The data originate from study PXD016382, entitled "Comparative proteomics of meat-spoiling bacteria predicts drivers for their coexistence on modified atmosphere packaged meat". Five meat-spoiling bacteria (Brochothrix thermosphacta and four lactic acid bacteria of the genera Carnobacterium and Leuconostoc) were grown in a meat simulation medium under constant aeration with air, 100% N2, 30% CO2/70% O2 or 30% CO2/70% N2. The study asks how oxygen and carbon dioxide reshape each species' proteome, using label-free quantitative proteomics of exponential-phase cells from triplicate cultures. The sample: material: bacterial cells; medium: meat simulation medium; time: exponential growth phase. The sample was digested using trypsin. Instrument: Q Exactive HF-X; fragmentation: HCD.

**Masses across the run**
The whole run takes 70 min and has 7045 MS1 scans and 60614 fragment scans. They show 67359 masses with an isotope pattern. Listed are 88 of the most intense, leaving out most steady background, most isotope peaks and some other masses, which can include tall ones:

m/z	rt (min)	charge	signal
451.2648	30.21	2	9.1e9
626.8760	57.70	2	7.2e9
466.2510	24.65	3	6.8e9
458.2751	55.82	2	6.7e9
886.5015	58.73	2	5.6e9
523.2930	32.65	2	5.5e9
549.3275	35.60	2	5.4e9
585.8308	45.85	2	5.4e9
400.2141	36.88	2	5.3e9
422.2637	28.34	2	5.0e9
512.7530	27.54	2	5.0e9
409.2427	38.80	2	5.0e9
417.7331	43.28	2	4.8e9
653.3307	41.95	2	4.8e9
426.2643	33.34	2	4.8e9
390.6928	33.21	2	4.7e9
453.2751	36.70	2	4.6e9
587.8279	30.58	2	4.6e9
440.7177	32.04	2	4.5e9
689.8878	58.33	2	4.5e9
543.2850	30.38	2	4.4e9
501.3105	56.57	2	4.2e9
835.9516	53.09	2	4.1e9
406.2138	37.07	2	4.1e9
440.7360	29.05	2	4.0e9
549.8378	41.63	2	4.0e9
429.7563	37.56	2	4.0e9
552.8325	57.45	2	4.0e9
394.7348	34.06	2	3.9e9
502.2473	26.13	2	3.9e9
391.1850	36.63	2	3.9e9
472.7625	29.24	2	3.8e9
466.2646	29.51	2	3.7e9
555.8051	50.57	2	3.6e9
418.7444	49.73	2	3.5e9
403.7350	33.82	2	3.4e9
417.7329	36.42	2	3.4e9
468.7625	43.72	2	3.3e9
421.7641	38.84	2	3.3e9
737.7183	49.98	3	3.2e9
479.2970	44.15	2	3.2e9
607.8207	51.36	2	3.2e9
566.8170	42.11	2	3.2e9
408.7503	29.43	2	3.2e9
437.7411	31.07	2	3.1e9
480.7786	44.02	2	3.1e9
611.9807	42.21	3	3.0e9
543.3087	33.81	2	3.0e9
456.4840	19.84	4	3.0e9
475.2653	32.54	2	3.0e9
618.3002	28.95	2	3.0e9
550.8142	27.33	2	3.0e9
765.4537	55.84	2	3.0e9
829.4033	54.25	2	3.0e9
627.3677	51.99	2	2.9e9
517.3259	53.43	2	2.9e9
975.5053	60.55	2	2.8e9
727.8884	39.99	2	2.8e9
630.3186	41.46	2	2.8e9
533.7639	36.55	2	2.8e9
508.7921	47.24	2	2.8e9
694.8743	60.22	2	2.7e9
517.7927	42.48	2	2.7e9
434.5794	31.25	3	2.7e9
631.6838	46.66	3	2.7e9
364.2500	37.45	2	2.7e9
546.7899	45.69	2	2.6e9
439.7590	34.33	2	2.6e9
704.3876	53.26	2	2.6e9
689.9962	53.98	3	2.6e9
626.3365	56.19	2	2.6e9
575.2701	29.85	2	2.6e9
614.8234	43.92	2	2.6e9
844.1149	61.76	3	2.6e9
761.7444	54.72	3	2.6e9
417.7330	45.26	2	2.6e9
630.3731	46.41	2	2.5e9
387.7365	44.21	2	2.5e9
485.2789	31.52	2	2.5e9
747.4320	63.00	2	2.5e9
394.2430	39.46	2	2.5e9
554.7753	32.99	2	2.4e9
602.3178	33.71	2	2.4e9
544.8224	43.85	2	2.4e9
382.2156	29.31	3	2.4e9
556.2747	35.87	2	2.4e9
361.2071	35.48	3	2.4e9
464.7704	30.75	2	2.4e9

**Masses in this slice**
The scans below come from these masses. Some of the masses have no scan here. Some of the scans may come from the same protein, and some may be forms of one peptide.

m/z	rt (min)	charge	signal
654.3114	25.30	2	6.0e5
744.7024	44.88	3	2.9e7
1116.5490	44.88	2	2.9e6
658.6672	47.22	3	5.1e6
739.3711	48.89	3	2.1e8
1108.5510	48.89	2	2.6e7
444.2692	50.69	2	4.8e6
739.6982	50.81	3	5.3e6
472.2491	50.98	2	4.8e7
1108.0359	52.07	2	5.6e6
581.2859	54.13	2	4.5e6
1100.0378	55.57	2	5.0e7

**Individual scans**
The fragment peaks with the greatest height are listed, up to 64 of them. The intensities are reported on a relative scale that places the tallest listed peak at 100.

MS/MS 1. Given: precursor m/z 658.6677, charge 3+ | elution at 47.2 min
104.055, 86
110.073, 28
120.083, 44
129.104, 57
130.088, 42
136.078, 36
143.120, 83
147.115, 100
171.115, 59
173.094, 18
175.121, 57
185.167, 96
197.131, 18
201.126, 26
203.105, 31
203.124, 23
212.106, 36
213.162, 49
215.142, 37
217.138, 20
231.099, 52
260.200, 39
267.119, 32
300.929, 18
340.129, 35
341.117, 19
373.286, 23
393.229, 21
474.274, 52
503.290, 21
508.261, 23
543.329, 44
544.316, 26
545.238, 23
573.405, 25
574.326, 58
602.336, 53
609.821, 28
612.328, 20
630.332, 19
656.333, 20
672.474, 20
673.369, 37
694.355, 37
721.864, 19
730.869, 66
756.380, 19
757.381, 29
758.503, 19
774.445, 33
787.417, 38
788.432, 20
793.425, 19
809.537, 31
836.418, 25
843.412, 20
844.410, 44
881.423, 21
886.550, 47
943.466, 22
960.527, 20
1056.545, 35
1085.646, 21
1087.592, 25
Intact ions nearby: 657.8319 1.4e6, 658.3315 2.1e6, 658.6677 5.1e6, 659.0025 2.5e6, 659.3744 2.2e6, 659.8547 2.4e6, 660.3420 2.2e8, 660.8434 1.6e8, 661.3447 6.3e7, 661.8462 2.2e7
Candidate: IVFWHSMTGQNAQAIDR [0.90]
Labelled peaks: M immonium 104.055 | H immonium 110.073 | F immonium 120.083 | y1 175.121 | a2 185.167 | b2 213.162 | y4 474.274 | y5 602.336 | y6 673.369 | y7 787.417 | y15 2+ 881.423

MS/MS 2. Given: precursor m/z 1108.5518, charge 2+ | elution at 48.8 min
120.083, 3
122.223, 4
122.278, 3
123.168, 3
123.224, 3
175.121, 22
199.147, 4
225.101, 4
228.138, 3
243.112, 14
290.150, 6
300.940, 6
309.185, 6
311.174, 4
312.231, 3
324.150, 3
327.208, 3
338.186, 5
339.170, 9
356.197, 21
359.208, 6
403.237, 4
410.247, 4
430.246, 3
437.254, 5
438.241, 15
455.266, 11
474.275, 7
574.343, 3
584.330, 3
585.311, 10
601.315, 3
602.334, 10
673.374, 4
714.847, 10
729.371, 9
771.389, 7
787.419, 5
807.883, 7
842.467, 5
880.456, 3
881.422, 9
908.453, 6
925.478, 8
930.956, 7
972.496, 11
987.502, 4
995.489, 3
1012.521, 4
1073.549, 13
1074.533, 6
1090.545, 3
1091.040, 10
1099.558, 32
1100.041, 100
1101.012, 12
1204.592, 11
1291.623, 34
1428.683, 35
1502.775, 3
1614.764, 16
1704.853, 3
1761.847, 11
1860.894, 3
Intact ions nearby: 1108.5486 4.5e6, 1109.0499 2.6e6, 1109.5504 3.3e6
Compared with scan 1, the neutral mass is about 242.11 Da heavier. Shared peaks include scan 1's y1, y4, y6, y7 and y15 2+. Shifted by that mass: that scan's b2 to 455.266 (b4 here).
Candidate: QNIVFWHSMTGQNAQAIDR [0.99]
Labelled peaks: F immonium 120.083 | y1 175.121 | b2-H2O 225.101 | internal NI 228.138 | b2 243.112 | y2 290.150 | internal WH 324.150 | internal NIV 327.208 | b3-H2O 338.186 | b3-NH3 339.170 | b3 356.197 | y3 403.237 | b4-H2O 437.254 | b4-NH3 438.241 | b4 455.266 | y4 474.275 | a5 574.343 | b5-H2O 584.330 | b5-NH3 585.311 | b5 602.334 | y6 673.374 | y13 2+ 714.847 | b6-NH3 771.389 | y7 787.419 | b14 2+ 807.883 | y15 2+ 881.422 | b7-NH3 908.453 | b7 925.478 | y16 2+ 930.956 | y9 972.496 | y17 2+ 987.502 | b8-NH3 995.489 | b8 1012.521 | y10 1073.549 | precursor-H2O 2+ 1099.558 | precursor-NH3 2+ 1100.041 | y11 1204.592 | y12 1291.623 | y13 1428.683 | b14 1614.764 | y15 1761.847 | y16 1860.894

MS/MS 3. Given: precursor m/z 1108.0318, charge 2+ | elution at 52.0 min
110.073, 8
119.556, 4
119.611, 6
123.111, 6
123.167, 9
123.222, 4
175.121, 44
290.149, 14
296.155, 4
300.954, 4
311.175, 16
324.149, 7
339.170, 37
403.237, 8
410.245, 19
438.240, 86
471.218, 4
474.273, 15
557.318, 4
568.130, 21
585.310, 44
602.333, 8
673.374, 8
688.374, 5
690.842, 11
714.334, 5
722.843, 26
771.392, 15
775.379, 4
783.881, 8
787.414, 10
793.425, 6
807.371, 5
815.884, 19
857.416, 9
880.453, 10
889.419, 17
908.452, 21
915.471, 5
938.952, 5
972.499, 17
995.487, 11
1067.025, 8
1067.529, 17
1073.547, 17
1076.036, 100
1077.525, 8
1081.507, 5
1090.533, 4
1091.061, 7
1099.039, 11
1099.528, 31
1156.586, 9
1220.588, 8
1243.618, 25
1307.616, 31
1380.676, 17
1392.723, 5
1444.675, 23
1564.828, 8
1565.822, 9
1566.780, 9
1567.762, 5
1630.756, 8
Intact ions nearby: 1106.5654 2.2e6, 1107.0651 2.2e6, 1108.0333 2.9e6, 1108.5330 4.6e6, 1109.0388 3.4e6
Against scan 2, this peptide measures about 1.04 Da lighter. Recurring here: that scan's y1, y2, y3, y4, y6, y7, y9 and y10. Shifted by that mass, divided by the ion's charge: that scan's b14 2+ to 807.371.
Candidate: (pyro)-QNIVFWHSM(ox)TGQNAQAIDR [0.99]
Labelled peaks: H immonium 110.073 | y1 175.121 | y2 290.149 | internal WH-CO 296.155 | a3 311.175 | internal WH 324.149 | b3 339.170 | y3 403.237 | a4 410.245 | b4 438.240 | internal FWH 471.218 | y4 474.273 | a5 557.318 | b5 585.310 | y5 602.333 | y6 673.374 | y13-CH4SO 2+ 690.842 | y13-NH3 2+ 714.334 | y13 2+ 722.843 | b6 771.392 | y14-CH4SO 2+ 783.881 | y7 787.414 | b14 2+ 807.371 | y14 2+ 815.884 | y15-CH4SO 2+ 857.416 | a7 880.453 | y15 2+ 889.419 | b7 908.452 | y8 915.471 | y16 2+ 938.952 | y9 972.499 | b8 995.487 | y10 1073.547 | precursor-CH4SO 2+ 1076.036 | precursor-H2O 2+ 1099.039 | precursor-NH3 2+ 1099.528 | y11-CH4SO 1156.586 | y11 1220.588 | y12-CH4SO 1243.618 | y12 1307.616 | y13-CH4SO 1380.676 | y13 1444.675 | y14 1630.756

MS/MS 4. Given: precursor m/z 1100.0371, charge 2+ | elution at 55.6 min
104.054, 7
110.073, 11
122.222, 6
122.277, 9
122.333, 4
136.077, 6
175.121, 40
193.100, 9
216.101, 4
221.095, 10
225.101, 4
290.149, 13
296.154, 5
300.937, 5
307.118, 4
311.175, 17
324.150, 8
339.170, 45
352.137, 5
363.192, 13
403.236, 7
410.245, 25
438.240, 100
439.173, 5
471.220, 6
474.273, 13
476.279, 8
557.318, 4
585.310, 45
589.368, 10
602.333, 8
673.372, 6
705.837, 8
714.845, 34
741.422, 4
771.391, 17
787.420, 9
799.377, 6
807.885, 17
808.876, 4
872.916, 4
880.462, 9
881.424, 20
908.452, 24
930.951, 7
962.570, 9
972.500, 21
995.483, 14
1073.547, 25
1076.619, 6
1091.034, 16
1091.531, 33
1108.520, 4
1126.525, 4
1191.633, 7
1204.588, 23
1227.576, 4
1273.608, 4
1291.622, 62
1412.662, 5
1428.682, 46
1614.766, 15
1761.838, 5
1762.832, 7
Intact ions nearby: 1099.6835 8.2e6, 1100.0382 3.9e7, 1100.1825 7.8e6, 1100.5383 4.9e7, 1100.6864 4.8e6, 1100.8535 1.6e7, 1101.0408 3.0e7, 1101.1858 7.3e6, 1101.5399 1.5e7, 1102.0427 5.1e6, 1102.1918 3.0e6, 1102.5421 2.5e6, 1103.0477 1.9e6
Relative to scan 3, this peptide measures about 15.99 Da lighter. Shared peaks include scan 3's y2, y3, y4, y5, y6, y7, y9 and y10. Shifted by that mass, divided by the ion's charge: that scan's b14 2+ to 799.377, y11 to 1204.588, y12 to 1291.622, y13 to 1428.682, y13 2+ to 714.845.
Candidate: (pyro)-QNIVFWHSMTGQNAQAIDR [0.99]
Labelled peaks: M immonium 104.054 | H immonium 110.073 | y1 175.121 | internal HS 225.101 | y2 290.149 | internal WH-CO 296.154 | a3 311.175 | internal WH 324.150 | b3 339.170 | y3 403.236 | a4 410.245 | b4 438.240 | internal FWH 471.220 | y4 474.273 | a5 557.318 | b5 585.310 | y5 602.333 | y6 673.372 | y13-H2O 2+ 705.837 | y13 2+ 714.845 | b6 771.391 | y7 787.420 | b14 2+ 799.377 | y14 2+ 807.885 | a7 880.462 | y15 2+ 881.424 | b7 908.452 | y16 2+ 930.951 | y9 972.500 | b8 995.483 | y10 1073.547 | precursor-H2O 2+ 1091.034 | precursor-NH3 2+ 1091.531 | b9-H2O 1108.520 | b9 1126.525 | y11 1204.588 | b10 1227.576 | y12-H2O 1273.608 | y12 1291.622 | b12 1412.662 | y13 1428.682 | y14 1614.766 | y15 1761.838 | y15 M+1 1762.832

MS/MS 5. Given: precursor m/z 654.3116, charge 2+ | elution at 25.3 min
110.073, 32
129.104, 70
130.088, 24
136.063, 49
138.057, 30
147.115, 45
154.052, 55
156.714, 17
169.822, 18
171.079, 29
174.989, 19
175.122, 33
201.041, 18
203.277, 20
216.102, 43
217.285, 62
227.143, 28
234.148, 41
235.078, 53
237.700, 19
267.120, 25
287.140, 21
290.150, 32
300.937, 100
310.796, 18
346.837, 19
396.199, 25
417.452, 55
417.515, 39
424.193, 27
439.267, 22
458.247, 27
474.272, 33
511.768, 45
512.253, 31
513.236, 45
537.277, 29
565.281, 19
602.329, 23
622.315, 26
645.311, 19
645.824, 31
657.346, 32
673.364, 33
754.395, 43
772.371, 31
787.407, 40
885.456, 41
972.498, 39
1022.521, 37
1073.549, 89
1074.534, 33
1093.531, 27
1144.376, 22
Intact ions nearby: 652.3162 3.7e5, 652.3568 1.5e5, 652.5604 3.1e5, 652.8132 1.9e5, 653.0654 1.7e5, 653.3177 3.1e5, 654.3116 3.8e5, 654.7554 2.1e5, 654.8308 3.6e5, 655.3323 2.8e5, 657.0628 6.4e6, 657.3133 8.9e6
Against scan 1, this peptide measures about 666.37 Da lighter. The peaks in common include that scan's y1, y4, y5, y6 and y7.
Candidate: SM(ox)TGQNAQAIDR [0.99]
Labelled peaks: b2-CH4SO 171.079 | y1 175.122 | b2 235.078 | internal TGQ 287.140 | y2 290.150 | y8 2+ 458.247 | y4 474.272 | y10 2+ 537.277 | y5 602.329 | precursor-CH4SO 2+ 622.315 | precursor-H2O 2+ 645.311 | y6 673.364 | y7 787.407 | y9 972.498 | y10 1073.549

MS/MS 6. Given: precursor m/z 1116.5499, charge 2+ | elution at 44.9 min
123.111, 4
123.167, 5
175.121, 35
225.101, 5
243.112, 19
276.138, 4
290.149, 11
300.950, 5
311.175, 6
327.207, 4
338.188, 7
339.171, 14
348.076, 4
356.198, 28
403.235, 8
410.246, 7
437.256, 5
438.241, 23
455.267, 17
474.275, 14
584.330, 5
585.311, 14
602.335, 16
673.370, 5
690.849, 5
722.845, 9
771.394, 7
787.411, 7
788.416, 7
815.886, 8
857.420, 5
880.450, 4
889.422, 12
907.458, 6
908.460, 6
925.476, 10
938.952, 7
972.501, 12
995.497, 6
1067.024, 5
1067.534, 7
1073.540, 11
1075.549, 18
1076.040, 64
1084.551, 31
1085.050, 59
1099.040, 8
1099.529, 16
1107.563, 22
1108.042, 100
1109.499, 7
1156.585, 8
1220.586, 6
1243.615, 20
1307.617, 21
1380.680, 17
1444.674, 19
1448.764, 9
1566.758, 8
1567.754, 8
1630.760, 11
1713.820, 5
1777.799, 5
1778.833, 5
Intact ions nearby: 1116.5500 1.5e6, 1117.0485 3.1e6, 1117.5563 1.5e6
Compared with scan 2, the neutral mass is about 16.00 Da heavier. Recurring here: that scan's y1, y2, y3, y4, y6, y7, y9 and y10. Moved by the same mass, divided by the ion's charge: that scan's b14 to 1630.760, b14 2+ to 815.886, y11 to 1220.586, y12 to 1307.617, y13 to 1444.674.
Candidate: QNIVFWHSM(ox)TGQNAQAIDR [0.99]
Labelled peaks: y1 175.121 | b2-H2O 225.101 | b2 243.112 | y2 290.149 | internal NIV 327.207 | b3-H2O 338.188 | b3-NH3 339.171 | b3 356.198 | y3 403.235 | b4-H2O 437.256 | b4-NH3 438.241 | b4 455.267 | y4 474.275 | b5-H2O 584.330 | b5-NH3 585.311 | b5 602.335 | y6 673.370 | y13 2+ 722.845 | b6-NH3 771.394 | y7 787.411 | b6 788.416 | b14 2+ 815.886 | y15-CH4SO 2+ 857.420 | y15 2+ 889.422 | b7-H2O 907.458 | b7-NH3 908.460 | b7 925.476 | y16 2+ 938.952 | y9 972.501 | y17 2+ 995.497 | y10 1073.540 | precursor-CH4SO 2+ 1084.551 | precursor-CH4SO 2+ M+1 1085.050 | precursor-NH3 2+ 1108.042 | y11-CH4SO 1156.585 | y11 1220.586 | y12-CH4SO 1243.615 | y12 1307.617 | y13-CH4SO 1380.680 | y13 1444.674 | y14-CH4SO 1566.758 | y14-CH4SO M+1 1567.754 | b14 1630.760 | y15-CH4SO 1713.820

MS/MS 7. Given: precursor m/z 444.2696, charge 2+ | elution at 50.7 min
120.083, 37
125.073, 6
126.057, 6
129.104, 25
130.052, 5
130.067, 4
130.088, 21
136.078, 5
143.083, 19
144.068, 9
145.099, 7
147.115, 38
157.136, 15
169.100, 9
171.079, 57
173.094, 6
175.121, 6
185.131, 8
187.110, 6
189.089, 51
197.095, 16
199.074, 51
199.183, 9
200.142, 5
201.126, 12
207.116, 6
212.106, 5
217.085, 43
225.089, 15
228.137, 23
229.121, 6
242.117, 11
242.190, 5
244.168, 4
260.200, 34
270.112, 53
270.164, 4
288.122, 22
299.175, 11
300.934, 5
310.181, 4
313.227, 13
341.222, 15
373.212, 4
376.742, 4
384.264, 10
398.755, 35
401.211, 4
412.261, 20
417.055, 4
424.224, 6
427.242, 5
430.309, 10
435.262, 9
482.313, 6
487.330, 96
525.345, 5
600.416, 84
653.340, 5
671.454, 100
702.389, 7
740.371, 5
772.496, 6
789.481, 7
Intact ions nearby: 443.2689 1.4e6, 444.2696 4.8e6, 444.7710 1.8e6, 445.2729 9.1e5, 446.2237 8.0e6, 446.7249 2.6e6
Candidate: ESALINIK [0.98]
Labelled peaks: y1-H2O 129.104 | y1-NH3 130.088 | y1 147.115 | internal AL-CO 157.136 | internal AL 185.131 | a2 189.089 | b2-H2O 199.074 | internal IN-CO 200.142 | b2 217.085 | internal IN 228.137 | y2-H2O 242.190 | y4 2+ 244.168 | y2 260.200 | b3-H2O 270.112 | b3 288.122 | internal LIN 341.222 | a4 373.212 | b4 401.211 | internal ALIN 412.261 | precursor-H2O 2+ 435.262 | y4 487.330 | y5 600.416 | y6 671.454

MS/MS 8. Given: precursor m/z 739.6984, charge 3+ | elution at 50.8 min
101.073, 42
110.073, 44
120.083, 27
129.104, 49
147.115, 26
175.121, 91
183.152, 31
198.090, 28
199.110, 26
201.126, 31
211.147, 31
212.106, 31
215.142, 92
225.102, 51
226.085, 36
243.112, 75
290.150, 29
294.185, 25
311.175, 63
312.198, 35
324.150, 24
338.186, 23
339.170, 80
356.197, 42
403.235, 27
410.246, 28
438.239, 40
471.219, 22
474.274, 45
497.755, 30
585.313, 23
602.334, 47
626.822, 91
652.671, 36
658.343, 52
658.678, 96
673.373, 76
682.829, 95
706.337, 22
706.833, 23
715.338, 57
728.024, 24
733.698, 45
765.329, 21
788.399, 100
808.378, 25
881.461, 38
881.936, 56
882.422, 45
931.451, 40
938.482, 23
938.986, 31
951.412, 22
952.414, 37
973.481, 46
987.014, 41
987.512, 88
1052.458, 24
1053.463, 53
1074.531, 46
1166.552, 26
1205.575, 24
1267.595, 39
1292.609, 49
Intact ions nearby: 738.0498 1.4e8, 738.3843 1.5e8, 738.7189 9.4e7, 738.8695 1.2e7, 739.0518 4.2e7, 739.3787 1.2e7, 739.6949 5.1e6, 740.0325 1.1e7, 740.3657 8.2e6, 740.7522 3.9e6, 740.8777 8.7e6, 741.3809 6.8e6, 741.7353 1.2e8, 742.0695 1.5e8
Against scan 2, this peptide measures about 0.98 Da heavier. Recurring here: scan 2's b2, b3, b5, y1, y2, y3, y4 and y6. Moved by the same mass, divided by the ion's charge: scan 2's b14 2+ to 808.378, y7 to 788.399, y9 to 973.481, y10 to 1074.531, y11 to 1205.575.
Candidate: QNIVFWHSMTGQN(deam)AQAIDR [0.99]
Labelled peaks: a1 101.073 | H immonium 110.073 | F immonium 120.083 | y1 175.121 | b2-H2O 225.102 | b2-NH3 226.085 | b2 243.112 | y2 290.150 | internal WH 324.150 | b3-H2O 338.186 | b3-NH3 339.170 | b3 356.197 | y3 403.235 | b4-NH3 438.239 | internal FWH 471.219 | y4 474.274 | b8-H2O 2+ 497.755 | b5-NH3 585.313 | b5 602.334 | y6 673.373 | b12-H2O 2+ 706.337 | b12-NH3 2+ 706.833 | precursor-H2O 3+ 733.698 | y7 788.399 | b14 2+ 808.378 | y16 2+ 931.451 | y9 973.481 | y10 1074.531 | y11 1205.575 | y12 1292.609

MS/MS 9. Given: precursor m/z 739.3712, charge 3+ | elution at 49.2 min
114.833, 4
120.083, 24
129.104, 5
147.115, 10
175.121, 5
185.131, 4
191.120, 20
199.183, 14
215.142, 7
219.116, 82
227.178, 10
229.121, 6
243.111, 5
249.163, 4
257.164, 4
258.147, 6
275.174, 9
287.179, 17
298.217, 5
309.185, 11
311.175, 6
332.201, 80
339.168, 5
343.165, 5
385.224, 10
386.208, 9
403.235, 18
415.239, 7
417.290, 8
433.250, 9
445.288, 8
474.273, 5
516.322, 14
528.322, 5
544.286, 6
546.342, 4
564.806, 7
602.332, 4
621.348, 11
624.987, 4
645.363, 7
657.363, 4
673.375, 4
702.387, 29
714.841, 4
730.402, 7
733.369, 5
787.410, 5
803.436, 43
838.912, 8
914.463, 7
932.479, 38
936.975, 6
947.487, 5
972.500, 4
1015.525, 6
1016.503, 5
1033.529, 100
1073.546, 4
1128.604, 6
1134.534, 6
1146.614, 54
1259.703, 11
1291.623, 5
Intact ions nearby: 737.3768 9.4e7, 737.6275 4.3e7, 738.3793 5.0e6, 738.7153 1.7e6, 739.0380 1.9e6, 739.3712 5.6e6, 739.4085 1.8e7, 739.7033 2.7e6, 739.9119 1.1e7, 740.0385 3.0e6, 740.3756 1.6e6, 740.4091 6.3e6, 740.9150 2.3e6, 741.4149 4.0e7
The same neutral mass as scan 2, at another charge and at about the same time. The peaks in common include scan 2's y3, y4, y6, y7, y9, y10, y12 and y13 2+.
Candidate: QNIVFWHSMTGQNAQAIDR [0.90]
Labelled peaks: F immonium 120.083 | y1 175.121 | b2 243.111 | b3-NH3 339.168 | y3-H2O 385.224 | y3-NH3 386.208 | y3 403.235 | y4 474.273 | b5 602.332 | y6 673.375 | y13 2+ 714.841 | precursor-H2O 3+ 733.369 | y7 787.410 | y9 972.500 | y10 1073.546 | y12 1291.623
Apparently also in the isolation window: FAILTETGEIQQK [z=2] - y1 147.115 | b2 219.116 | y2 275.174 | b3 332.201 | b4 445.288 | y4 516.322 | y5 645.363 | y6 702.387 | y7 803.436 | y8 932.479 | y9 1033.529 | y10 1146.614 | y11 1259.703

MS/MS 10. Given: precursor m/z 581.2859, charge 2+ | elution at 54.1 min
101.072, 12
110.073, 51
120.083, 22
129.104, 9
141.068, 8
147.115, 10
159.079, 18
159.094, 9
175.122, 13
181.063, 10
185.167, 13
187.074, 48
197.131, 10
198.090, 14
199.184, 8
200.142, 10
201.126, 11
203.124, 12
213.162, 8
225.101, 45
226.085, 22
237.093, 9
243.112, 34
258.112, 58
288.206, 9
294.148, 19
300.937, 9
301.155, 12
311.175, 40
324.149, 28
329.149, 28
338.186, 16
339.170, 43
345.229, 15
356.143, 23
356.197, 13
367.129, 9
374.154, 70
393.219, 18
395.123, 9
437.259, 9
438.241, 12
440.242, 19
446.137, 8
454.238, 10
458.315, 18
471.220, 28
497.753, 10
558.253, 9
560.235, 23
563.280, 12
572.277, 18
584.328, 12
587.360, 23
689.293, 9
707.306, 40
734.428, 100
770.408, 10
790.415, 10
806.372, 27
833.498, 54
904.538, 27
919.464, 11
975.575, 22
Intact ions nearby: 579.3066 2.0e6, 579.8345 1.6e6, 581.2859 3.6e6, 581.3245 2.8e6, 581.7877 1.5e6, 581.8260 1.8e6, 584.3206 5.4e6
Relative to scan 2, the neutral mass is about 1054.53 Da lighter. The peaks in common include scan 2's b2 and b3. Moved by the same mass: that scan's y12 to 237.093 (y2 here), y13 to 374.154 (y3 here), y15 to 707.306 (y5 here), y16 to 806.372 (y6 here).
Candidate: QNIVFWHSM [0.99]
Labelled peaks: a1 101.072 | H immonium 110.073 | F immonium 120.083 | W immonium 159.094 | internal IV-CO 185.167 | internal IV 213.162 | b2-H2O 225.101 | b2-NH3 226.085 | y2 237.093 | b2 243.112 | internal WH 324.149 | b3-H2O 338.186 | b3-NH3 339.170 | y3-H2O 356.143 | b3 356.197 | y3 374.154 | b4-H2O 437.259 | b4-NH3 438.241 | b7-H2O 2+ 454.238 | internal FWH 471.220 | b8-H2O 2+ 497.753 | internal FWHS 558.253 | y4 560.235 | precursor-H2O 2+ 572.277 | b5-H2O 584.328 | y5-H2O 689.293 | y5 707.306 | b6-H2O 770.408 | y6 806.372 | y7 919.464

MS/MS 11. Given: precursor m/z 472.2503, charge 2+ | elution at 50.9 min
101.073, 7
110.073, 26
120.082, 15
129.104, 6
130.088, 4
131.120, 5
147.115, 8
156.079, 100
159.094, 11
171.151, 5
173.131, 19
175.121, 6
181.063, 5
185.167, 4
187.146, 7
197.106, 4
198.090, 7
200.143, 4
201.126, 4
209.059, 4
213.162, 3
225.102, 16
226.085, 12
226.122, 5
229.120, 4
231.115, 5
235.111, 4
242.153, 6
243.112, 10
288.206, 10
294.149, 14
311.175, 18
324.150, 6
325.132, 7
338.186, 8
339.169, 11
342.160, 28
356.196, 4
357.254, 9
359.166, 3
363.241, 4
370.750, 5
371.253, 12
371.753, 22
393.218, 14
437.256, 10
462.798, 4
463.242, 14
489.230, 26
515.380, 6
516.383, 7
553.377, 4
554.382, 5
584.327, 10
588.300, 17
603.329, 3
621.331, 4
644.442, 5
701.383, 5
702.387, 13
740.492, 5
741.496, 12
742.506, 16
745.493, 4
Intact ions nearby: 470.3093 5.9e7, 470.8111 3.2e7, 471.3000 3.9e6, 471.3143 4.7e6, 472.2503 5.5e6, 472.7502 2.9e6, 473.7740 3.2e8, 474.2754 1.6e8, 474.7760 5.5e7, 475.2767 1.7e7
Compared with scan 10, this peptide measures about 218.07 Da lighter. The peaks in common include scan 10's b2 and b3. Shifted by that mass: scan 10's y3 to 156.079 (y1 here), y4 to 342.160 (y2 here), y5 to 489.230 (y3 here), y6 to 588.300 (y4 here), y7 to 701.383 (y5 here).
Candidate: QNIVFWH [0.99]
Labelled peaks: a1 101.073 | H immonium 110.073 | F immonium 120.082 | y1 156.079 | W immonium 159.094 | internal IV-CO 185.167 | internal IV 213.162 | b2-H2O 225.102 | b2-NH3 226.085 | b2 243.112 | y2-H2O 324.150 | b3-H2O 338.186 | b3-NH3 339.169 | y2 342.160 | b3 356.196 | b4-H2O 437.256 | precursor-H2O 2+ 463.242 | y3 489.230 | b5-H2O 584.327 | y4 588.300 | y5 701.383

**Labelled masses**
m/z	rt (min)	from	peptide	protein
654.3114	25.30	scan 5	SM(ox)TGQNAQAIDR	Glycerol-3-phosphate ABC transporter, periplasmic glycerol-3-phosphate-binding protein (TC 3.A.1.1.3) (A0ABM9V692)
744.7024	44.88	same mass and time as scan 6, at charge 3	QNIVFWHSM(ox)TGQNAQAIDR	Glycerol-3-phosphate ABC transporter, periplasmic glycerol-3-phosphate-binding protein (TC 3.A.1.1.3) (A0ABM9V692)
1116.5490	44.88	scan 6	QNIVFWHSM(ox)TGQNAQAIDR	Glycerol-3-phosphate ABC transporter, periplasmic glycerol-3-phosphate-binding protein (TC 3.A.1.1.3) (A0ABM9V692)
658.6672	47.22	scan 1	IVFWHSMTGQNAQAIDR	Glycerol-3-phosphate ABC transporter, periplasmic glycerol-3-phosphate-binding protein (TC 3.A.1.1.3) (A0ABM9V692)
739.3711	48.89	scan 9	QNIVFWHSMTGQNAQAIDR	Glycerol-3-phosphate ABC transporter, periplasmic glycerol-3-phosphate-binding protein (TC 3.A.1.1.3) (A0ABM9V692)
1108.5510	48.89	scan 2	QNIVFWHSMTGQNAQAIDR	Glycerol-3-phosphate ABC transporter, periplasmic glycerol-3-phosphate-binding protein (TC 3.A.1.1.3) (A0ABM9V692)
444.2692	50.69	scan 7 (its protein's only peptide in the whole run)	ESALINIK	Phage abortive infection protein (A0AAW8RG04) (rests on one peptide)
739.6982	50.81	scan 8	QNIVFWHSMTGQN(deam)AQAIDR	Glycerol-3-phosphate ABC transporter, periplasmic glycerol-3-phosphate-binding protein (TC 3.A.1.1.3) (A0ABM9V692)
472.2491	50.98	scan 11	QNIVFWH	Glycerol-3-phosphate ABC transporter, periplasmic glycerol-3-phosphate-binding protein (TC 3.A.1.1.3) (A0ABM9V692)
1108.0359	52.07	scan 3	(pyro)-QNIVFWHSM(ox)TGQNAQAIDR	Glycerol-3-phosphate ABC transporter, periplasmic glycerol-3-phosphate-binding protein (TC 3.A.1.1.3) (A0ABM9V692)
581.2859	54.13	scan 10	QNIVFWHSM	Glycerol-3-phosphate ABC transporter, periplasmic glycerol-3-phosphate-binding protein (TC 3.A.1.1.3) (A0ABM9V692)
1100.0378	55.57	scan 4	(pyro)-QNIVFWHSMTGQNAQAIDR	Glycerol-3-phosphate ABC transporter, periplasmic glycerol-3-phosphate-binding protein (TC 3.A.1.1.3) (A0ABM9V692)

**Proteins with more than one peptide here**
- Scans 1, 2, 3, 4, 5, 6, 8, 9, 10 and 11: 5 peptides of Glycerol-3-phosphate ABC transporter, periplasmic glycerol-3-phosphate-binding protein (TC 3.A.1.1.3) (C122C_0020, A0ABM9V692). These scans cover residues 33-51 of its 442 residues.